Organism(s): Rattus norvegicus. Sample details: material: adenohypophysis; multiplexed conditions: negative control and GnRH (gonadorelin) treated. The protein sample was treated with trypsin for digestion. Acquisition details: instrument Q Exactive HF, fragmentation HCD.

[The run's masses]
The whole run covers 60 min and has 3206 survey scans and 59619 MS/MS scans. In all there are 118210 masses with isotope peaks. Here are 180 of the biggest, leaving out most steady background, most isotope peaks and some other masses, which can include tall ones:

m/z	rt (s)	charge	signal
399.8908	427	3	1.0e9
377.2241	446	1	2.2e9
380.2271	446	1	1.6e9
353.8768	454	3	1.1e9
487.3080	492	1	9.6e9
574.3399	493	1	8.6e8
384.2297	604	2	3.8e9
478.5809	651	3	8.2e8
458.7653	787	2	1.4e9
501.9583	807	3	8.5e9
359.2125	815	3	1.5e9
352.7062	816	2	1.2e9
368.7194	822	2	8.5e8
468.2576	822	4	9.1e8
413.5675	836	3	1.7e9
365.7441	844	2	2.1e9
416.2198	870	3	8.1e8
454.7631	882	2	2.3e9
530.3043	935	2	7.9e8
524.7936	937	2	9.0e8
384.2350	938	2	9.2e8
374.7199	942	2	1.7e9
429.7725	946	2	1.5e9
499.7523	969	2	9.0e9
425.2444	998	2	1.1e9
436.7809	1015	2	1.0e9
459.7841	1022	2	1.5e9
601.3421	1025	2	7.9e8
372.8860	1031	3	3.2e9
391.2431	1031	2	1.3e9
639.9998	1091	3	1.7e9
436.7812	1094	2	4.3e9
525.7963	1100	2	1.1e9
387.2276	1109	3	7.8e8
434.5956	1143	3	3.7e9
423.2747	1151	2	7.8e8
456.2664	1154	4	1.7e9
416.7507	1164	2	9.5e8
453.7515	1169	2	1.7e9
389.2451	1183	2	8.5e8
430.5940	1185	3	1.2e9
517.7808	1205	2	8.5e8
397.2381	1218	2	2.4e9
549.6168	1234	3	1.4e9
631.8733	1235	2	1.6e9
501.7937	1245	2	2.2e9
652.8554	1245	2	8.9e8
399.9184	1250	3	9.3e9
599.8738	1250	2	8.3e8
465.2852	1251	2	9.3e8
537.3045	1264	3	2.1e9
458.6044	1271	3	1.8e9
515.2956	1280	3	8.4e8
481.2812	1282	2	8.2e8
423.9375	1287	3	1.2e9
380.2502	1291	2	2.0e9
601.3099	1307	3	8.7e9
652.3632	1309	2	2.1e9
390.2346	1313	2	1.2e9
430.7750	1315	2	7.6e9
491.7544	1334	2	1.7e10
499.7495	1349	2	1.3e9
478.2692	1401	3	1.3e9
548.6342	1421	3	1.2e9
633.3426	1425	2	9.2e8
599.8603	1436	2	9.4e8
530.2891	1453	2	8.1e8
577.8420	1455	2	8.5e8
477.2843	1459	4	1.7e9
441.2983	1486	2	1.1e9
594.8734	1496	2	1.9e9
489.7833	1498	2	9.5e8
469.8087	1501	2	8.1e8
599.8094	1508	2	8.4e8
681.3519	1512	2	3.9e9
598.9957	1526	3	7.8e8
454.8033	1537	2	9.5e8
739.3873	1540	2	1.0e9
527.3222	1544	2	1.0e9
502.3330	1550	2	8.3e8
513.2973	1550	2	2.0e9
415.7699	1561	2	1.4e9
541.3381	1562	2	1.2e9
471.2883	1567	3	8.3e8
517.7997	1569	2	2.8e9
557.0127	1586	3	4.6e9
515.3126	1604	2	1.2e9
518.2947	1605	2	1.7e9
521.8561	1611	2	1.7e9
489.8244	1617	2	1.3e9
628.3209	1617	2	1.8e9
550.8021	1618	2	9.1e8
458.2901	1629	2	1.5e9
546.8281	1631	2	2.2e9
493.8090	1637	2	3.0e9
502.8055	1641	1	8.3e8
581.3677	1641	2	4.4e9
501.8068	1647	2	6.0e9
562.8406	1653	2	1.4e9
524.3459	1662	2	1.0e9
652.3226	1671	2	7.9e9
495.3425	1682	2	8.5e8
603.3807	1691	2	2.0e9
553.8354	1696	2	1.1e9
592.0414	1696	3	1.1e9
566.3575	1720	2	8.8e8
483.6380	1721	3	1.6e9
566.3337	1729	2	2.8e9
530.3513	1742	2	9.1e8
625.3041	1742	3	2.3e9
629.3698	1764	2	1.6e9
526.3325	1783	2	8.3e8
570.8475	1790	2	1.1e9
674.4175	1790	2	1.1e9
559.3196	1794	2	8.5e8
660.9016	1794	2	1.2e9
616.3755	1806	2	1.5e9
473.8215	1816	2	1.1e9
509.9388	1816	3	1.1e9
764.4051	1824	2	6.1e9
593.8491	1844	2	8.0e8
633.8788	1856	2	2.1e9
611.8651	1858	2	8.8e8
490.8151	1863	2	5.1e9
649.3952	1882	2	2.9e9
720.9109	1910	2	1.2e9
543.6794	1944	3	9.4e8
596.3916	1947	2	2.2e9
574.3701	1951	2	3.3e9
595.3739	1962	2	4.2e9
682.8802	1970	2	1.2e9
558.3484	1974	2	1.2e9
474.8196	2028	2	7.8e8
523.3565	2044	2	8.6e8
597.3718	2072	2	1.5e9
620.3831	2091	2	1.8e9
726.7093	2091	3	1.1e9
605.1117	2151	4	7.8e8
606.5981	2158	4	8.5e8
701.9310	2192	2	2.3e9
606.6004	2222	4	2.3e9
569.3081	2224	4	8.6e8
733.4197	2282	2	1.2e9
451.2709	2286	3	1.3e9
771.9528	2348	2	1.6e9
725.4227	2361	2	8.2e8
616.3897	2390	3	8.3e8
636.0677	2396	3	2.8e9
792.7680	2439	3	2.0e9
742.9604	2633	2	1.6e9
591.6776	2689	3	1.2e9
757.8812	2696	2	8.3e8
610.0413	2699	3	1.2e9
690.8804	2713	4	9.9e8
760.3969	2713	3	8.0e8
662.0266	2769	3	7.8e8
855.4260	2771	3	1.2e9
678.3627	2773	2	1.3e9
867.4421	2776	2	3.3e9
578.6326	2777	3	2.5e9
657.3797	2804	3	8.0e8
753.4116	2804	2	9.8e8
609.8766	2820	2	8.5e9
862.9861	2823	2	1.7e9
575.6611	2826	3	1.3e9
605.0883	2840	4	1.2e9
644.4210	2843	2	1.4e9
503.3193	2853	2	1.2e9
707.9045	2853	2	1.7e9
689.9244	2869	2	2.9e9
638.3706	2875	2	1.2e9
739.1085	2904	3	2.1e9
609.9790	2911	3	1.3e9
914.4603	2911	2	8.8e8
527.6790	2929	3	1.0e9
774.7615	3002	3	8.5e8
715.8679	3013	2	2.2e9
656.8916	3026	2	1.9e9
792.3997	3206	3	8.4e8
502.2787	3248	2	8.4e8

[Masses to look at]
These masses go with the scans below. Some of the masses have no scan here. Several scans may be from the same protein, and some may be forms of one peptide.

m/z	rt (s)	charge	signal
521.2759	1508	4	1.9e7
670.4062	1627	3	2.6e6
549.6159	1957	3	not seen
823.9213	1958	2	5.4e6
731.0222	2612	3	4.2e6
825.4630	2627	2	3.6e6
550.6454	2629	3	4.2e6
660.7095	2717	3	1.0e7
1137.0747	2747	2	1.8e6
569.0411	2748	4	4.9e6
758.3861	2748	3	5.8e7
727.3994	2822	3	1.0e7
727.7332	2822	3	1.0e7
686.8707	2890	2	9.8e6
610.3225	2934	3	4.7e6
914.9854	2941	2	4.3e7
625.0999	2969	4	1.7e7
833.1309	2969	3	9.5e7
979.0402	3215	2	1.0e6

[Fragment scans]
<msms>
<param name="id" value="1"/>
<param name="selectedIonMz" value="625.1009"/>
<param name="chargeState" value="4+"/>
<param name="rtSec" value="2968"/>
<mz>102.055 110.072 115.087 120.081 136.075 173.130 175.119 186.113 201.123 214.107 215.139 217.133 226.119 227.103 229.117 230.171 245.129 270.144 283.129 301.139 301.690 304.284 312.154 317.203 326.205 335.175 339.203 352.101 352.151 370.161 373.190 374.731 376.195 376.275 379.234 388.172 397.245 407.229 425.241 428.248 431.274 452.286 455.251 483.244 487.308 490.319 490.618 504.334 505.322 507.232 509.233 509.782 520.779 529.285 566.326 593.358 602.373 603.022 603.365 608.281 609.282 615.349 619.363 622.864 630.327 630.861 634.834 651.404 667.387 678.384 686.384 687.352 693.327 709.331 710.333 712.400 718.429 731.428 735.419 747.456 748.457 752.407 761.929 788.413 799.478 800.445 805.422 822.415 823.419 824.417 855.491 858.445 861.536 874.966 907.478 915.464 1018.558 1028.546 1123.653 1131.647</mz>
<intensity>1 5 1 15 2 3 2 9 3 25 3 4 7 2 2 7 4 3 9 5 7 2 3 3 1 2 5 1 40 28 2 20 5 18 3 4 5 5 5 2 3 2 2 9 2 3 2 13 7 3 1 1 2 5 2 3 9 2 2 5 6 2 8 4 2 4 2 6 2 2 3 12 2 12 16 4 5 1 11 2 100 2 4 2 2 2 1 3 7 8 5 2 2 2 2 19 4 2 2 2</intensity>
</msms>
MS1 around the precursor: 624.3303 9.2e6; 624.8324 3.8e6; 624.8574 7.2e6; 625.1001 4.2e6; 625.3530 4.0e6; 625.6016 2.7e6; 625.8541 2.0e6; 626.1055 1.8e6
Candidates, best first: {"(+229.16)-SPDTGLDLPQLLYHVENK(+229.16)": "99%"}
From: inositol-1,4-bisphosphate 1-phosphatase (Inpp1, A0ABK0LV86)
Fragment matches: imm. E = 102.06, imm. H = 110.07, imm. Y = 136.08, cleaved tag = 230.17, b1 = 317.20, y1 = 376.28, y5++ = 428.25, y2 = 490.32, y10+++ = 490.62, y6++ = 509.78, b3 = 529.29, y7++ = 566.33, y3 = 619.36, y8++ = 622.86, b4 = 630.33, y9-NH3++ = 678.38, b5 = 687.35, y4 = 718.43, y10++ = 735.42, b6 = 800.45, y5 = 855.49, b7 = 915.46, y6 = 1018.56, b8 = 1028.55, y7 = 1131.65

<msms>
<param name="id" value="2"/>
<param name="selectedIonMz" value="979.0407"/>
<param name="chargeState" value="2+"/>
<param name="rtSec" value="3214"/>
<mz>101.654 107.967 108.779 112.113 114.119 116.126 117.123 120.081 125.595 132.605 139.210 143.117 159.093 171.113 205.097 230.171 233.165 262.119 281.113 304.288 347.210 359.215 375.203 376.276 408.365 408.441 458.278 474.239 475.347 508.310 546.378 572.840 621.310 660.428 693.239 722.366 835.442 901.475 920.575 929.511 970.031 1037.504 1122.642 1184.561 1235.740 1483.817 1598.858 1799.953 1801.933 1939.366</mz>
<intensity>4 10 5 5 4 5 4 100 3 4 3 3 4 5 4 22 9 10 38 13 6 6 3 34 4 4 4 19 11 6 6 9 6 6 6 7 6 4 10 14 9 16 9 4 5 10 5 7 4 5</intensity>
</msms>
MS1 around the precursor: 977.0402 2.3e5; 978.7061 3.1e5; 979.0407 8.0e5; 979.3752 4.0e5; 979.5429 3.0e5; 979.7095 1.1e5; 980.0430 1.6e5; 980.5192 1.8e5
Candidates, best first: {"(+229.16)-EDFTLSDFINAVK(+229.16)": "99%"}
From: Ubiquitin-like modifier activating enzyme 6 (Uba6, A0ABK0LTY5)
Fragment matches: imm. F = 120.08, int AV-CO = 143.12, int AV = 171.11, cleaved tag = 230.17, b1 = 359.22, int FIN = 375.20, y1 = 376.28, b2 = 474.24, y2 = 475.35, y3 = 546.38, b3 = 621.31, y4 = 660.43, b4 = 722.37, b5 = 835.44, y6 = 920.58, p-H2O++ = 970.03, b7 = 1037.50, y8 = 1122.64, b8 = 1184.56, y9 = 1235.74, y11 = 1483.82, y12 = 1598.86

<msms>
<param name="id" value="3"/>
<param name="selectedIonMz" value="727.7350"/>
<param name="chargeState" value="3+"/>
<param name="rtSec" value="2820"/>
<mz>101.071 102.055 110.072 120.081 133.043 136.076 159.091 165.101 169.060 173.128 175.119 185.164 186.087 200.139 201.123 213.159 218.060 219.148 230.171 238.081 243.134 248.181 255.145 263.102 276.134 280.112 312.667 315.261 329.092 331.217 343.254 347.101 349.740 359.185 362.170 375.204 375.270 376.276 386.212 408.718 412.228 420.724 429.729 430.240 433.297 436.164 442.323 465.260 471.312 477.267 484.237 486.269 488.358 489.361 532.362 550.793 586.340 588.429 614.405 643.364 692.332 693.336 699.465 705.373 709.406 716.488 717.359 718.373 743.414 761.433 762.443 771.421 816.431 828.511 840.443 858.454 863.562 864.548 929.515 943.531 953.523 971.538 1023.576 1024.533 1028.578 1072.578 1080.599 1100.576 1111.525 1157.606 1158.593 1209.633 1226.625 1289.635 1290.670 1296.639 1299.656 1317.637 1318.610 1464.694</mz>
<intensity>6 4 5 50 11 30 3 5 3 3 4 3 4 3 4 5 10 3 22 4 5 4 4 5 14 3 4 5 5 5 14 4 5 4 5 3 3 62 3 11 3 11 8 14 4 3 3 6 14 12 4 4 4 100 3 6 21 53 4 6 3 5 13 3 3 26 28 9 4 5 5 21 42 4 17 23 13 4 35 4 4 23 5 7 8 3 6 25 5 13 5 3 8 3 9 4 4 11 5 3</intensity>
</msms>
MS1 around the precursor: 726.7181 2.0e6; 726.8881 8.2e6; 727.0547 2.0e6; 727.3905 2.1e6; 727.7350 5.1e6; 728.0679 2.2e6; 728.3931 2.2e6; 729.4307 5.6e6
Candidates, best first: {"(+229.16)-IQN(+0.98)GQSLEGC(+57.02)FQVIK(+229.16) as its M+1 isotope": "90%"}
From: Ubiquitin-like modifier activating enzyme 6 (Uba6, A0ABK0LTY5)
Fragment matches: imm. Q = 101.07, imm. E = 102.06, imm. F = 120.08, imm. C(cam) = 133.04, int SL-CO = 173.13, int VI-CO = 185.16, int GQ = 186.09, int SL = 201.12, int VI = 213.16, int GC(+57.02) = 218.06, cleaved tag = 230.17, int LE = 243.13, int FQ = 276.13, a1 = 315.26, int EGC(+57.02)-H2O = 329.09, b1 = 343.25, int EGC(+57.02) = 347.10, int FQV = 375.20, y1 = 376.28, int C(+57.02)FQ = 436.16, b2 = 471.31, y2 = 489.36, b3 = 586.34, y3 = 588.43, b4 = 643.36, y4-NH3 = 699.47, y4 = 716.49, b5 = 771.42, b6-H2O = 840.44, b6 = 858.45, y5 = 863.56, b7-H2O = 953.52, b7 = 971.54, y6 = 1023.58, a8 = 1072.58, y7 = 1080.60, b8 = 1100.58, b9 = 1157.61, y8 = 1209.63, a10 = 1289.64, b10 = 1317.64, b11 = 1464.69

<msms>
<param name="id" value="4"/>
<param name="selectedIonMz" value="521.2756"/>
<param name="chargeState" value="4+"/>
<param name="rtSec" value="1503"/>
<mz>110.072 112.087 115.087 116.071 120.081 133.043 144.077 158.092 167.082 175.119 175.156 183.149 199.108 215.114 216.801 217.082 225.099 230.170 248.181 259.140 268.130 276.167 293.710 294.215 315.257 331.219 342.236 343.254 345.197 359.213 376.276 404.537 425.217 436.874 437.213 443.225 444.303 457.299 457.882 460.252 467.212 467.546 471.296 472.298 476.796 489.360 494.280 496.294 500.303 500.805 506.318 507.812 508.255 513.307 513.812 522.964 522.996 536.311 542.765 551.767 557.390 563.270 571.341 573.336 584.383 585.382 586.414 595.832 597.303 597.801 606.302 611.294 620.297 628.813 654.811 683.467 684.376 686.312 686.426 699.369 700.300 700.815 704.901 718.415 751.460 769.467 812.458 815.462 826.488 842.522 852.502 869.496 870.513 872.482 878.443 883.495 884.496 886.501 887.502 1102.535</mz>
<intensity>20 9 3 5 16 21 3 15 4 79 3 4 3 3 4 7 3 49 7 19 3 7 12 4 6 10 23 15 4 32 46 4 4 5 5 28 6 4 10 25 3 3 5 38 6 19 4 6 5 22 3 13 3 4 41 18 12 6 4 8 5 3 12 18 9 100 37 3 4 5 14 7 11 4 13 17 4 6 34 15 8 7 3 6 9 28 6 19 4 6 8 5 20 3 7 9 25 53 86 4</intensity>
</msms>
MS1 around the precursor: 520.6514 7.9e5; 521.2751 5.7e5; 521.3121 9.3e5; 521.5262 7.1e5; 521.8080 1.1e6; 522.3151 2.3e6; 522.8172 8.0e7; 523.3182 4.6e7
Candidates, best first: {"(+229.16)-INNFC(+57.02)HSHC(+57.02)PPIK(+229.16)": "99%"}
From: Ubiquitin-like modifier activating enzyme 6 (Uba6, A0ABK0LTY5)
Fragment matches: imm. H = 110.07, imm. F = 120.08, imm. C(cam) = 133.04, cleaved tag = 230.17, y3++ = 293.71, a1 = 315.26, y4++ = 342.24, b1 = 343.25, y1 = 376.28, b2 = 457.30, b9+++ = 467.21, b9+++ isotope = 467.55, y2 = 489.36, b6++ = 508.26, b7-H2O++ = 542.77, b7++ = 551.77, b3 = 571.34, y3 = 586.41, b8-H2O++ = 611.29, b8++ = 620.30, y4 = 683.47, b4 = 718.42, b5 = 878.44, b7 = 1102.54

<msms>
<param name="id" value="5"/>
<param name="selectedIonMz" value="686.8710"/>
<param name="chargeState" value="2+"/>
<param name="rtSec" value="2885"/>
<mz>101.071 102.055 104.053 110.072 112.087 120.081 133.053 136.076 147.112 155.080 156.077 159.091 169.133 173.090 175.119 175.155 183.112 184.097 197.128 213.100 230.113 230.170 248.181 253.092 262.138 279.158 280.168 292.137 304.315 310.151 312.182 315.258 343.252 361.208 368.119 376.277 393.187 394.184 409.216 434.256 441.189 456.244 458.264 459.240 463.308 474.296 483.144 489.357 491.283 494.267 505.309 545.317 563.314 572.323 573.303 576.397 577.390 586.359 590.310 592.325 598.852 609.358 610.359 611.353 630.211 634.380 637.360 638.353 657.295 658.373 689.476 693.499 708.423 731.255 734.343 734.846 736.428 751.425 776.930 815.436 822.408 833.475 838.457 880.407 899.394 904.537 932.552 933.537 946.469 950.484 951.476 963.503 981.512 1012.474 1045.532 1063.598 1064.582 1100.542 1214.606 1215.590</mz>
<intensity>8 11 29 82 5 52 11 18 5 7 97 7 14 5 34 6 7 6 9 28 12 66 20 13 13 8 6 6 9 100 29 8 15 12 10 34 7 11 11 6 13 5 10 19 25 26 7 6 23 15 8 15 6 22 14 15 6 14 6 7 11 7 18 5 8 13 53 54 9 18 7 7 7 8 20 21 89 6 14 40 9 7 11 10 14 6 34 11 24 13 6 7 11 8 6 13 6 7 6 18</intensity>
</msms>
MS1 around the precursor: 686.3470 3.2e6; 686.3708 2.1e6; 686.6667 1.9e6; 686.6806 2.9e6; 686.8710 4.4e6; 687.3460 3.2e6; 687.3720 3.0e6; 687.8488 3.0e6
Candidates, best first: {"(+229.16)-MLYVPVMPGH": "99%"}
From: Ubiquitin-like modifier activating enzyme 6 (Uba6, A0ABK0LTY5)
Fragment matches: imm. M = 104.05, imm. H = 110.07, imm. Y = 136.08, y1 = 156.08, y2 = 213.10, cleaved tag = 230.17, y3 = 310.15, b1 = 361.21, y4 = 441.19, b2 = 474.30, a3 = 609.36, b3 = 637.36, b4 = 736.43, b5 = 833.48, b6 = 932.55, b7 = 1063.60

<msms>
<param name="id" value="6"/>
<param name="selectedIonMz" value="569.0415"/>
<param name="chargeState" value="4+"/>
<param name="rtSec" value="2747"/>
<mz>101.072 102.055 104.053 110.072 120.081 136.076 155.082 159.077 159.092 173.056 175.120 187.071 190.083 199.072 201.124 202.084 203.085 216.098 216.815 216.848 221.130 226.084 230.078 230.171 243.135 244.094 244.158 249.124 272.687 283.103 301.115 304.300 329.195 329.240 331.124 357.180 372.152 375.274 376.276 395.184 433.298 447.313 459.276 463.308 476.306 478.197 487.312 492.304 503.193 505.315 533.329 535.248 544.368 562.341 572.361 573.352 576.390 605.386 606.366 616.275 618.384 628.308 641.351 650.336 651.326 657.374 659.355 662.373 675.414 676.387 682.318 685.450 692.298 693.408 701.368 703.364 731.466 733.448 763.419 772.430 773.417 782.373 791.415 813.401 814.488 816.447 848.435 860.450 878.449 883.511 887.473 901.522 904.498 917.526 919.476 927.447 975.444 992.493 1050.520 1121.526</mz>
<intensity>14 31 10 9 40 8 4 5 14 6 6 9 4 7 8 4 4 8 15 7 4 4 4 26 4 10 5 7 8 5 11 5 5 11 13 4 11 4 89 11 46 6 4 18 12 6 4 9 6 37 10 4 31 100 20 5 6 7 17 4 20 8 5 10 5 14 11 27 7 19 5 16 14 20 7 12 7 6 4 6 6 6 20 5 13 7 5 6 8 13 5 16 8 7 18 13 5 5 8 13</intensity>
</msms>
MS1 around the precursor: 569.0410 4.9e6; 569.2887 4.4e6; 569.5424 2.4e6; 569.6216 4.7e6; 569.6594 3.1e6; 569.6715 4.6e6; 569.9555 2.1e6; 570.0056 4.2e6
Candidates, best first: {"(+229.16)-VFGEESNEFTNDLGEK(+229.16)": "99%"}
From: inositol-1,4-bisphosphate 1-phosphatase (Inpp1, A0ABK0LV86)
Fragment matches: imm. E = 102.06, imm. F = 120.08, cleaved tag = 230.17, y2-H2O++ = 244.16, b1 = 329.24, int ESN = 331.12, y1 = 376.28, b2 = 476.31, int SNEF = 478.20, y2-H2O = 487.31, y2 = 505.32, b3 = 533.33, y3 = 562.34, b4 = 662.37, a5 = 763.42, b5 = 791.42, b6-H2O = 860.45, b6 = 878.45, y6-NH3 = 887.47, y6 = 904.50, b7 = 992.49, b8 = 1121.53

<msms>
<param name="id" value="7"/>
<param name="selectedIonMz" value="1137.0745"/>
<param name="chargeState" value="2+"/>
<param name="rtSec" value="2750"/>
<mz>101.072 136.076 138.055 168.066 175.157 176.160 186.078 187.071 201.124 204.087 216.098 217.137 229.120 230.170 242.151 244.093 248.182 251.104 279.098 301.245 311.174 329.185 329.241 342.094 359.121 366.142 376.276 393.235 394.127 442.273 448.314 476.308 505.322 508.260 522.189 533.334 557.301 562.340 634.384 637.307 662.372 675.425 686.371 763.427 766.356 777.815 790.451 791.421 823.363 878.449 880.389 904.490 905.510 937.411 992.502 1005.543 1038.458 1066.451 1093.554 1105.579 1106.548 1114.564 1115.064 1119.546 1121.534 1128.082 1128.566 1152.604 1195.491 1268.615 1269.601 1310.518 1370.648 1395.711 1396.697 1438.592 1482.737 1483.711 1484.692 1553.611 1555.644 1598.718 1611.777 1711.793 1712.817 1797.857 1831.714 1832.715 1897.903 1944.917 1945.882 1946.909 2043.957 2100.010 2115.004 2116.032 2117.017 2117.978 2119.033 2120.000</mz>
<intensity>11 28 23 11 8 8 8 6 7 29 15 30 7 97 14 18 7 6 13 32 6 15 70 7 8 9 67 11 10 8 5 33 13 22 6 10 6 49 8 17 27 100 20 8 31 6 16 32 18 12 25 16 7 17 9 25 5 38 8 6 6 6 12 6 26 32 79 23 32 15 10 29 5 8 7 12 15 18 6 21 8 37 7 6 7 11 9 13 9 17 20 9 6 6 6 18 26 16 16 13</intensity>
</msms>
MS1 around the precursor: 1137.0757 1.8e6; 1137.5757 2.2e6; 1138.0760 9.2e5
The same neutral mass as scan 6, at another charge and at about the same time. Shared peaks include that scan's b5, b6, b7, b8, y1, y2, y3 and y6.
Candidates, best first: {"(+229.16)-VFGEESNEFTNDLGEK(+229.16)": "99%"}
From: inositol-1,4-bisphosphate 1-phosphatase (Inpp1, A0ABK0LV86)
Fragment matches: int GE = 187.07, int DL-CO = 201.12, int TN = 216.10, int DL = 229.12, cleaved tag = 230.17, int NE = 244.09, a1 = 301.25, b1 = 329.24, y1 = 376.28, a2 = 448.31, b2 = 476.31, y2 = 505.32, b3 = 533.33, y3 = 562.34, b4 = 662.37, y4 = 675.43, a5 = 763.43, y5 = 790.45, b5 = 791.42, b6 = 878.45, y6 = 904.49, b7 = 992.50, y7 = 1005.54, b8 = 1121.53, p-H2O++ = 1128.08, p-NH3++ = 1128.57, y8 = 1152.60, b9 = 1268.62, y10 = 1395.71, y11 = 1482.74, b11 = 1483.71, b12 = 1598.72, y12 = 1611.78, b13 = 1711.79, y14 = 1797.86, b15 = 1897.90, y15 = 1944.92

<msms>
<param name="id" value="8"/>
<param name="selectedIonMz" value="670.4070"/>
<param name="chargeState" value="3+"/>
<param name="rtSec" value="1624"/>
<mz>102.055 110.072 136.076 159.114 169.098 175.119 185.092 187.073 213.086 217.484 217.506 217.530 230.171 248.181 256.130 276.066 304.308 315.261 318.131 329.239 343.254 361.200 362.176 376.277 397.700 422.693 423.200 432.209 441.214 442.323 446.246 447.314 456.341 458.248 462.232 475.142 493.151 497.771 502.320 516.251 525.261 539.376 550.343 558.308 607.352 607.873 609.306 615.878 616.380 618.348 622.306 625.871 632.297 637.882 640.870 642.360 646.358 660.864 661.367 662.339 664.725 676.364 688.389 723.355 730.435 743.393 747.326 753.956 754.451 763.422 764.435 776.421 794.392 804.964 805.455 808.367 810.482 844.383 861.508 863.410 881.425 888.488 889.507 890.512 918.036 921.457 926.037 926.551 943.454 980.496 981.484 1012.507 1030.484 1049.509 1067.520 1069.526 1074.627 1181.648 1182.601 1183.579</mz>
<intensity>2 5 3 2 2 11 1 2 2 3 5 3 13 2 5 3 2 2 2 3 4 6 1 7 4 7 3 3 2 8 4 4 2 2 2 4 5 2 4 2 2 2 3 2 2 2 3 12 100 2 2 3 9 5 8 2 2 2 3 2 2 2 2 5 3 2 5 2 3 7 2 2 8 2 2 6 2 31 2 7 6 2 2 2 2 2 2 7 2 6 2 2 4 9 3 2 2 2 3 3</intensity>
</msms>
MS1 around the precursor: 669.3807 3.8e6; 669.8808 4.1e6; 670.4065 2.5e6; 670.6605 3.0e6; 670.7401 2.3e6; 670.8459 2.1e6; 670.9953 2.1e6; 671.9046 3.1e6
Candidates, best first: {"(+229.16)-GK(+229.16)DK(+229.16)EYAEIIR": "90%"}
From: E2 ubiquitin-conjugating enzyme (Ube2r2, B2RZ96)
Fragment matches: imm. E = 102.06, imm. Y = 136.08, y1 = 175.12, cleaved tag = 230.17, y8++ = 625.87, p-NH3+++ = 664.73, y6 = 764.44, b8++ = 804.96, b9++ = 861.51

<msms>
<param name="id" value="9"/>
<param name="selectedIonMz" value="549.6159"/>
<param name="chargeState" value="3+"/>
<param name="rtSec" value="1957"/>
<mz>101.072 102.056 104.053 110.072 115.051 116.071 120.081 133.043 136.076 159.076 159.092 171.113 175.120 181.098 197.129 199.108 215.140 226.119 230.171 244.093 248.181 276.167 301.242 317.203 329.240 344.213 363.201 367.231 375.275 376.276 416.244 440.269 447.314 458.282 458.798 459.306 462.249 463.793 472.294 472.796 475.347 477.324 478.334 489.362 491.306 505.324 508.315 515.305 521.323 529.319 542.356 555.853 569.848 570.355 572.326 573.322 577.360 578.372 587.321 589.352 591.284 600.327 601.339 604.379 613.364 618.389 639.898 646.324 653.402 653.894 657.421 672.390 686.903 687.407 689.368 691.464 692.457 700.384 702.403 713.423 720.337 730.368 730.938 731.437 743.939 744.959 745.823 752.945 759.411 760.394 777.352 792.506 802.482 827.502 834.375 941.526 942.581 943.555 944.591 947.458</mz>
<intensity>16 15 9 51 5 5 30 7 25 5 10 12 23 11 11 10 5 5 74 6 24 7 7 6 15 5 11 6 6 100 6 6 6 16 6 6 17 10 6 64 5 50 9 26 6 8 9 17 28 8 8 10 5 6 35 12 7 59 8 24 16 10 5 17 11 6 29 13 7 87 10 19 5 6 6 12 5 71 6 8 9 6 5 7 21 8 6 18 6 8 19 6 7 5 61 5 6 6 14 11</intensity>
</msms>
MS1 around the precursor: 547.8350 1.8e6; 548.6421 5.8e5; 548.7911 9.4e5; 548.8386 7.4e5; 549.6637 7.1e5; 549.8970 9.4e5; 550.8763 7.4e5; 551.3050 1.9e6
Candidates, best first: {"(+229.16)-VEGGQLGGEEWTR": "99%"}
From: SHC-transforming protein 1 (Shc1, Q5M824)
Fragment matches: imm. Q = 101.07, imm. E = 102.06, imm. W = 159.09, y1 = 175.12, cleaved tag = 230.17, int EGG = 244.09, y2 = 276.17, a1 = 301.24, b1 = 329.24, b2-H2O = 440.27, b2 = 458.28, y3 = 462.25, b3 = 515.31, b4 = 572.33, y4 = 591.28, a5 = 672.39, b5 = 700.38, y5 = 720.34, y6 = 777.35, y7 = 834.38, y8 = 947.46

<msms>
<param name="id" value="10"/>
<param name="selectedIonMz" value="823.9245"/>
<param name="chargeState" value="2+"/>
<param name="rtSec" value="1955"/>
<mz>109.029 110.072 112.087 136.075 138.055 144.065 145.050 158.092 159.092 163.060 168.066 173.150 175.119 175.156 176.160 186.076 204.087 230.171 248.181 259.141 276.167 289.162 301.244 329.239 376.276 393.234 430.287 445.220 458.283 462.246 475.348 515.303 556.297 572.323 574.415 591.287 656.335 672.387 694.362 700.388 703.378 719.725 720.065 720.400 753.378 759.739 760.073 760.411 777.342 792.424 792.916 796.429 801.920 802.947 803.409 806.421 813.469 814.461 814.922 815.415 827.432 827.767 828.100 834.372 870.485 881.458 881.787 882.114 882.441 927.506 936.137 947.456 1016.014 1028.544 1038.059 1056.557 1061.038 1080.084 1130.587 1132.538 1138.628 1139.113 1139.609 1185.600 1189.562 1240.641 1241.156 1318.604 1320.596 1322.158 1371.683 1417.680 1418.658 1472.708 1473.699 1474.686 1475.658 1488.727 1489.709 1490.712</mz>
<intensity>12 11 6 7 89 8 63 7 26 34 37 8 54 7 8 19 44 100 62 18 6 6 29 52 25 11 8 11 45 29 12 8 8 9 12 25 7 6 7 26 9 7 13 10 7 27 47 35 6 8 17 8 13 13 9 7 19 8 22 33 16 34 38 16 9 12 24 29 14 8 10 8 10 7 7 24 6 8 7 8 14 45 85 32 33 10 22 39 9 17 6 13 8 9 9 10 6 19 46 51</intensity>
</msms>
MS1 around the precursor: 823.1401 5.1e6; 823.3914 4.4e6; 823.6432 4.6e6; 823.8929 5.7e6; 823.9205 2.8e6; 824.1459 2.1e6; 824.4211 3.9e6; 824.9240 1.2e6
Same neutral mass as scan 9, in a different charge state and at about the same time. The peaks in common include that scan's b5, y1, y2, y3, y4, y6, y7 and y8.
Candidates, best first: {"(+229.16)-VEGGQLGGEEWTR": "99%"}
From: SHC-transforming protein 1 (Shc1, Q5M824)
Fragment matches: imm. R-NH3 = 112.09, y1-NH3 = 158.09, imm. W = 159.09, y1 = 175.12, cleaved tag = 230.17, y2-NH3 = 259.14, y2 = 276.17, a1 = 301.24, b1 = 329.24, a2 = 430.29, y3-NH3 = 445.22, b2 = 458.28, y3 = 462.25, b3 = 515.30, b4 = 572.32, y4 = 591.29, a5 = 672.39, b5 = 700.39, y6 = 777.34, b6-NH3 = 796.43, b6 = 813.47, p-H2O++ = 814.92, p-NH3++ = 815.42, y7 = 834.37, b7 = 870.49, b8 = 927.51, y8 = 947.46, b9 = 1056.56, y10 = 1132.54, b10 = 1185.60, y11 = 1189.56, y12 = 1318.60, b11 = 1371.68, b12 = 1472.71, b12 isotope = 1473.70

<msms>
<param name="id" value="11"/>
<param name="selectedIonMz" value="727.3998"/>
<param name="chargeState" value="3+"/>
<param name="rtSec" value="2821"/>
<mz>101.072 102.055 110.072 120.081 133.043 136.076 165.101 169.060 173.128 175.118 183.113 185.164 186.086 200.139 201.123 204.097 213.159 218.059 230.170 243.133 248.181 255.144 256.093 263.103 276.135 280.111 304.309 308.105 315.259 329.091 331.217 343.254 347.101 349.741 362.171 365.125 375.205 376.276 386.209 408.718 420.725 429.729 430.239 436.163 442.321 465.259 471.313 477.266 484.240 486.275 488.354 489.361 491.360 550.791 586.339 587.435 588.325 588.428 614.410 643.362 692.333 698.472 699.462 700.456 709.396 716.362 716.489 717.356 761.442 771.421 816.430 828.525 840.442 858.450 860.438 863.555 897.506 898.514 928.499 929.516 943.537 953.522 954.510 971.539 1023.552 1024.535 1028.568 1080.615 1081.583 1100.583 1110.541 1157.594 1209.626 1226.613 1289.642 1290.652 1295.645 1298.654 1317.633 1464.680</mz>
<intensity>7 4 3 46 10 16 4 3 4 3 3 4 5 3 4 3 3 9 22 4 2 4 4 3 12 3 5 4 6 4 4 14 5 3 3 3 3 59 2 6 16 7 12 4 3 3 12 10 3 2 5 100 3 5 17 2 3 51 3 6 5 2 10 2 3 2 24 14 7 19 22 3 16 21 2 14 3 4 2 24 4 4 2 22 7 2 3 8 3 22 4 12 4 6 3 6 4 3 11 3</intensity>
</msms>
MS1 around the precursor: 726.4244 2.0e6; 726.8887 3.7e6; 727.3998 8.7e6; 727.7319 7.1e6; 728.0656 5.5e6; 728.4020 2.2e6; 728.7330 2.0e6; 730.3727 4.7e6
Candidates, best first: {"(+229.16)-IQN(+0.98)GQSLEGC(+57.02)FQVIK(+229.16)": "99%"}
From: Ubiquitin-like modifier activating enzyme 6 (Uba6, A0ABK0LTY5)
Fragment matches: imm. Q = 101.07, imm. E = 102.06, imm. F = 120.08, imm. C(cam) = 133.04, int SL-CO = 173.13, int SL-H2O = 183.11, int VI-CO = 185.16, int GQ = 186.09, int SL = 201.12, int VI = 213.16, int GC(+57.02) = 218.06, cleaved tag = 230.17, int LE = 243.13, int FQ = 276.14, int C(+57.02)F-CO = 280.11, int C(+57.02)F = 308.11, a1 = 315.26, int EGC(+57.02)-H2O = 329.09, b1 = 343.25, int EGC(+57.02) = 347.10, int GC(+57.02)F = 365.13, int FQV = 375.21, y1 = 376.28, int C(+57.02)FQ = 436.16, b2 = 471.31, y2 = 489.36, b3 = 586.34, y3 = 588.43, b4 = 643.36, y4-H2O = 698.47, y4-NH3 = 699.46, y4 = 716.49, b5 = 771.42, b6-H2O = 840.44, b6 = 858.45, y5 = 863.56, a7 = 943.54, b7-H2O = 953.52, b7-NH3 = 954.51, b7 = 971.54, y7 = 1080.62, b8 = 1100.58, b9 = 1157.59, a10 = 1289.64, b10 = 1317.63

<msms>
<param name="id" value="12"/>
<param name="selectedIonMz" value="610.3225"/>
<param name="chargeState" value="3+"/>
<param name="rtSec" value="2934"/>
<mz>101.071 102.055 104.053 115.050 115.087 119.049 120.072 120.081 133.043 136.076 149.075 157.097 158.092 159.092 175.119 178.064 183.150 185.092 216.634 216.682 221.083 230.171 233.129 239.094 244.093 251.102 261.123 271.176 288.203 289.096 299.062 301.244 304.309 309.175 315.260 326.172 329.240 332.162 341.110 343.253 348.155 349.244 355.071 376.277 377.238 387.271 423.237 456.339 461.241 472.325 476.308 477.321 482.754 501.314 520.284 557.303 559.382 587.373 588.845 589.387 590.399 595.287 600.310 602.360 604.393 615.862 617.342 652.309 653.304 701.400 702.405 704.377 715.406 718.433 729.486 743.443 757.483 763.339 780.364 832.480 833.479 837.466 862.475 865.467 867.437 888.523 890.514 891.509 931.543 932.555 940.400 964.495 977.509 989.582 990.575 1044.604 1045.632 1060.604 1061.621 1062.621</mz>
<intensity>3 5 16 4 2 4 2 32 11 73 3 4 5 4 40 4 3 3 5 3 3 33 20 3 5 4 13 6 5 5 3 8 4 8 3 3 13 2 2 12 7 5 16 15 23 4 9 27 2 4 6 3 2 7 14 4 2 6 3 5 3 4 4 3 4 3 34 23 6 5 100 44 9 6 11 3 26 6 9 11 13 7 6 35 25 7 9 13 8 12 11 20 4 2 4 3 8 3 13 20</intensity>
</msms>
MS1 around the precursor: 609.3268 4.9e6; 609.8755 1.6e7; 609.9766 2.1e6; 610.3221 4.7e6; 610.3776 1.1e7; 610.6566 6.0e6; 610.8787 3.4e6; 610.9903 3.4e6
Candidates, best first: {"(+229.16)-FPIDYPYSPPTFR": "99%"}
From: E2 ubiquitin-conjugating enzyme (Ube2r2, B2RZ96)
Fragment matches: imm. F = 120.08, imm. Y = 136.08, int SP-CO = 157.10, y1-NH3 = 158.09, y1 = 175.12, int SP = 185.09, cleaved tag = 230.17, int YP-CO = 233.13, int YS = 251.10, int YP = 261.12, y5++ = 309.18, int PID = 326.17, int PYS = 348.16, a1 = 349.24, b1 = 377.24, y3 = 423.24, y8++ = 482.75, y4 = 520.28, a3 = 559.38, b3 = 587.37, y5-NH3 = 600.31, y5 = 617.34, b4 = 702.41, y6 = 704.38, b5 = 865.47, y7 = 867.44, y8 = 964.50
Probable second peptide in the scan: (+229.16)-VFLENVIR, charge 2, m/z 609.88; its peaks: y2 = 288.20, y3 = 387.27, b2 = 476.31, y4 = 501.31, b4 = 718.43, y6 = 743.44, b5 = 832.48, y7 = 890.51, b6 = 931.54

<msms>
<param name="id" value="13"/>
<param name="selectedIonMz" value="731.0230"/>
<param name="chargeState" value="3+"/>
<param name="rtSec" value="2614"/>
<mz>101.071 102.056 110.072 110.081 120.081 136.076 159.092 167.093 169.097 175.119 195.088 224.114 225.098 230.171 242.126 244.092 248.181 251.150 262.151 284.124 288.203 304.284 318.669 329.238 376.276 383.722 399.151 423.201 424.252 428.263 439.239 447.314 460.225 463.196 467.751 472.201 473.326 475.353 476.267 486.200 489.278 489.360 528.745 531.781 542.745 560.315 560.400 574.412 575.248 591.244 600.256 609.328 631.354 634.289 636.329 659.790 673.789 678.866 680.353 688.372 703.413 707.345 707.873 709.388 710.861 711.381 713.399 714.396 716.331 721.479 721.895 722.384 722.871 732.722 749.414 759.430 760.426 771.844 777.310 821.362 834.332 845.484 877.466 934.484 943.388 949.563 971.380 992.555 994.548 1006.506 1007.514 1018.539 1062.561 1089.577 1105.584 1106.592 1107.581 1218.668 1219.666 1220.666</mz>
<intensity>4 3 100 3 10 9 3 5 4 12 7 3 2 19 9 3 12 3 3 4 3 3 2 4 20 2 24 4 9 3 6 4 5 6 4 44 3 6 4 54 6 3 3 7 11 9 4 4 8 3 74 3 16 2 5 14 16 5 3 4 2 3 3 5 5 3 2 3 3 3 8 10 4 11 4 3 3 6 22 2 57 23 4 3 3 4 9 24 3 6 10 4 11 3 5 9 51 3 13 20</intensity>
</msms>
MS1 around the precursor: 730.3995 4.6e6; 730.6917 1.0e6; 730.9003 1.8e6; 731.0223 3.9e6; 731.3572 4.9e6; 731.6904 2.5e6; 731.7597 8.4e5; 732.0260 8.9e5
Candidates, best first: {"(+229.16)-DDDSN(+0.98)GHIDFITAASNLR": "98%"}
From: Ubiquitin-like modifier activating enzyme 6 (Uba6, A0ABK0LTY5)
Fragment matches: imm. H = 110.07, imm. F = 120.08, int GH-CO = 167.09, y1 = 175.12, int GH = 195.09, cleaved tag = 230.17, int HI = 251.15, y2 = 288.20, int N(+0.98)GHI = 423.20, b2 = 460.23, b7++ = 486.20, y4 = 489.28, b8++ = 542.75, y5 = 560.32, b3 = 575.25, b9-H2O++ = 591.24, b9++ = 600.26, y6 = 631.35, b10++ = 673.79, y13++ = 707.87, y7-H2O = 714.40, b12-H2O++ = 771.84, b5 = 777.31, b6 = 834.33, y8 = 845.48, y9 = 992.56, y10-H2O = 1089.58, y10 = 1107.58, y11 = 1220.67

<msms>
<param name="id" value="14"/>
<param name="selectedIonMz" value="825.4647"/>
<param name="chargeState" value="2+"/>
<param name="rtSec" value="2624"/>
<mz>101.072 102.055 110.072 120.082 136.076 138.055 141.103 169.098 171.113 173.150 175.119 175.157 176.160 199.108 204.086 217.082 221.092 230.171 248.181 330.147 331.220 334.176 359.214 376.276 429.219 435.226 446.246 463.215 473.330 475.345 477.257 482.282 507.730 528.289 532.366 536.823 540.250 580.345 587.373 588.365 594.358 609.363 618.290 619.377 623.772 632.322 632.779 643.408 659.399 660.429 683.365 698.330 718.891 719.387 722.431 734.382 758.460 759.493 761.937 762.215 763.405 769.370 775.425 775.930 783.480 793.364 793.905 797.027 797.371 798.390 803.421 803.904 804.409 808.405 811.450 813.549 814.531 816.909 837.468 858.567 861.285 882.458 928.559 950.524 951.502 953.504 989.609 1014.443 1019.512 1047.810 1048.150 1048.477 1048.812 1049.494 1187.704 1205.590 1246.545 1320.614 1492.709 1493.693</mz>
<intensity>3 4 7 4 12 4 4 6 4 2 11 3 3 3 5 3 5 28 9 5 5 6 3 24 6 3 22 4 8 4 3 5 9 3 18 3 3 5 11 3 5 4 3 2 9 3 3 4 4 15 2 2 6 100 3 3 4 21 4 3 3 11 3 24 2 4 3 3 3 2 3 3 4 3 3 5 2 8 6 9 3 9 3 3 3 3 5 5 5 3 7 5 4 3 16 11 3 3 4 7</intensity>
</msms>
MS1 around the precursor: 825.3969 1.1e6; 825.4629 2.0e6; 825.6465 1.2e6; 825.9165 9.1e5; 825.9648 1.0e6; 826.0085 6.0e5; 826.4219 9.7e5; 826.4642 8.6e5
Candidates, best first: {"YGIEPTMVVQGVK(+229.16)": "99%"}
From: Ubiquitin-like modifier activating enzyme 6 (Uba6, A0ABK0LTY5)
Fragment matches: imm. Q = 101.07, imm. E = 102.06, imm. Y = 136.08, b2 = 221.09, cleaved tag = 230.17, int PTM = 330.15, b3 = 334.18, y1 = 376.28, int PTMV = 429.22, a4 = 435.23, b4 = 463.22, y2 = 475.35, int PTMVV = 528.29, y3 = 532.37, y8-H2O++ = 536.82, y9++ = 594.36, y4-NH3 = 643.41, y4 = 660.43, y5 = 759.49, y6 = 858.57, y7 = 989.61, y9 = 1187.70

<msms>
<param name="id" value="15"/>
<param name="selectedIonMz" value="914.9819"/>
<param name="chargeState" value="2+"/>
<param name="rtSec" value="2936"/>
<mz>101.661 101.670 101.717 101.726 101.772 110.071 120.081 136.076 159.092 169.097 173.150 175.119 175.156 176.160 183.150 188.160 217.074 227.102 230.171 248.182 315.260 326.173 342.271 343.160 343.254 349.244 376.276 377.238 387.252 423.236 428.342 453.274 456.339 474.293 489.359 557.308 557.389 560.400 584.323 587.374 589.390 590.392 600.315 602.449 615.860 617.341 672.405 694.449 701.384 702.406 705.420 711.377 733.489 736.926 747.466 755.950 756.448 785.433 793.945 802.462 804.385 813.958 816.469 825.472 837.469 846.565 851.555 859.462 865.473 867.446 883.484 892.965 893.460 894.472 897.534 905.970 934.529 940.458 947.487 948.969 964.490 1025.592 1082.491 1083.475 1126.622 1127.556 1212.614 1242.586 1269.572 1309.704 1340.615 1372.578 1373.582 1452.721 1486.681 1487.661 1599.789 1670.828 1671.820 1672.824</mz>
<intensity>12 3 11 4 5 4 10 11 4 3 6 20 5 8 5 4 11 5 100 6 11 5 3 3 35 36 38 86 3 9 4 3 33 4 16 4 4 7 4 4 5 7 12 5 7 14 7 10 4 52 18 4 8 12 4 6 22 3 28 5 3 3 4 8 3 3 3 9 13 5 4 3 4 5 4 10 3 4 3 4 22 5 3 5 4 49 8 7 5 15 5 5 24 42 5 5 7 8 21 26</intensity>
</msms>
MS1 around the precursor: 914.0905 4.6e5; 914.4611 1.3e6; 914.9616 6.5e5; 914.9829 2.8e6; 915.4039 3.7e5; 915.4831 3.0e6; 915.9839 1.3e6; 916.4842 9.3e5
Same neutral mass as scan 12, at another charge and at about the same time. Recurring here: scan 12's b3, b4, b5, y1, y3, y5, y7 and y8.
Candidates, best first: {"(+229.16)-FPIDYPYSPPTFR": "99%"}
From: E2 ubiquitin-conjugating enzyme (Ube2r2, B2RZ96)
Fragment matches: imm. F = 120.08, imm. Y = 136.08, y1 = 175.12, cleaved tag = 230.17, int PID = 326.17, a1 = 349.24, b1 = 377.24, y3 = 423.24, b2 = 474.29, b3 = 587.37, y5-NH3 = 600.32, y5 = 617.34, b4 = 702.41, a5 = 837.47, b5 = 865.47, y7 = 867.45, p-H2O++ = 905.97, y8 = 964.49, y9 = 1127.56, b8 = 1212.61, y10 = 1242.59, y12 = 1452.72

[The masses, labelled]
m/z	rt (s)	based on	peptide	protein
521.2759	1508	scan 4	(+229.16)-INNFC(+57.02)HSHC(+57.02)PPIK(+229.16)	Uba6
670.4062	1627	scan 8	(+229.16)-GK(+229.16)DK(+229.16)EYAEIIR	Ube2r2
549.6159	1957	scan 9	(+229.16)-VEGGQLGGEEWTR	Shc1
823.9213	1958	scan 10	(+229.16)-VEGGQLGGEEWTR	Shc1
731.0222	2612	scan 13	(+229.16)-DDDSN(+0.98)GHIDFITAASNLR	Uba6
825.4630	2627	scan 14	YGIEPTMVVQGVK(+229.16)	Uba6
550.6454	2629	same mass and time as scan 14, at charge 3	YGIEPTMVVQGVK(+229.16)	Uba6
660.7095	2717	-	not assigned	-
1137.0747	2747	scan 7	(+229.16)-VFGEESNEFTNDLGEK(+229.16)	Inpp1
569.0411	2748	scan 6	(+229.16)-VFGEESNEFTNDLGEK(+229.16)	Inpp1
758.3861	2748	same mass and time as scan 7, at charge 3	(+229.16)-VFGEESNEFTNDLGEK(+229.16)	Inpp1
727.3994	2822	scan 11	(+229.16)-IQN(+0.98)GQSLEGC(+57.02)FQVIK(+229.16)	Uba6
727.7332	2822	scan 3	(+229.16)-IQN(+0.98)GQSLEGC(+57.02)FQVIK(+229.16) as its M+1 isotope	Uba6
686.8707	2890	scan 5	(+229.16)-MLYVPVMPGH	Uba6
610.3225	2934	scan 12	(+229.16)-FPIDYPYSPPTFR	Ube2r2
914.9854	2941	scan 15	(+229.16)-FPIDYPYSPPTFR	Ube2r2
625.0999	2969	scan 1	(+229.16)-SPDTGLDLPQLLYHVENK(+229.16)	Inpp1
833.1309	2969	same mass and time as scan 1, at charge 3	(+229.16)-SPDTGLDLPQLLYHVENK(+229.16)	Inpp1
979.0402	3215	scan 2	(+229.16)-EDFTLSDFINAVK(+229.16)	Uba6

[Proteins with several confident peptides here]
- Scans 1, 6 and 7: 2 peptides of inositol-1,4-bisphosphate 1-phosphatase (Inpp1, A0ABK0LV86). These scans cover residues 123-138 and 385-402 of its 443 residues.
- Scans 2, 3, 4, 5, 11, 13 and 14: 6 peptides of Ubiquitin-like modifier activating enzyme 6 (Uba6, A0ABK0LTY5). These scans cover residues 434-446, 937-951, 1116-1133, 1228-1240 and 1243-1265 of its 1317 residues.
- Scans 8, 12 and 15: 2 peptides of E2 ubiquitin-conjugating enzyme (Ube2r2, B2RZ96). These scans cover residues 64-76 and 156-166 of its 238 residues.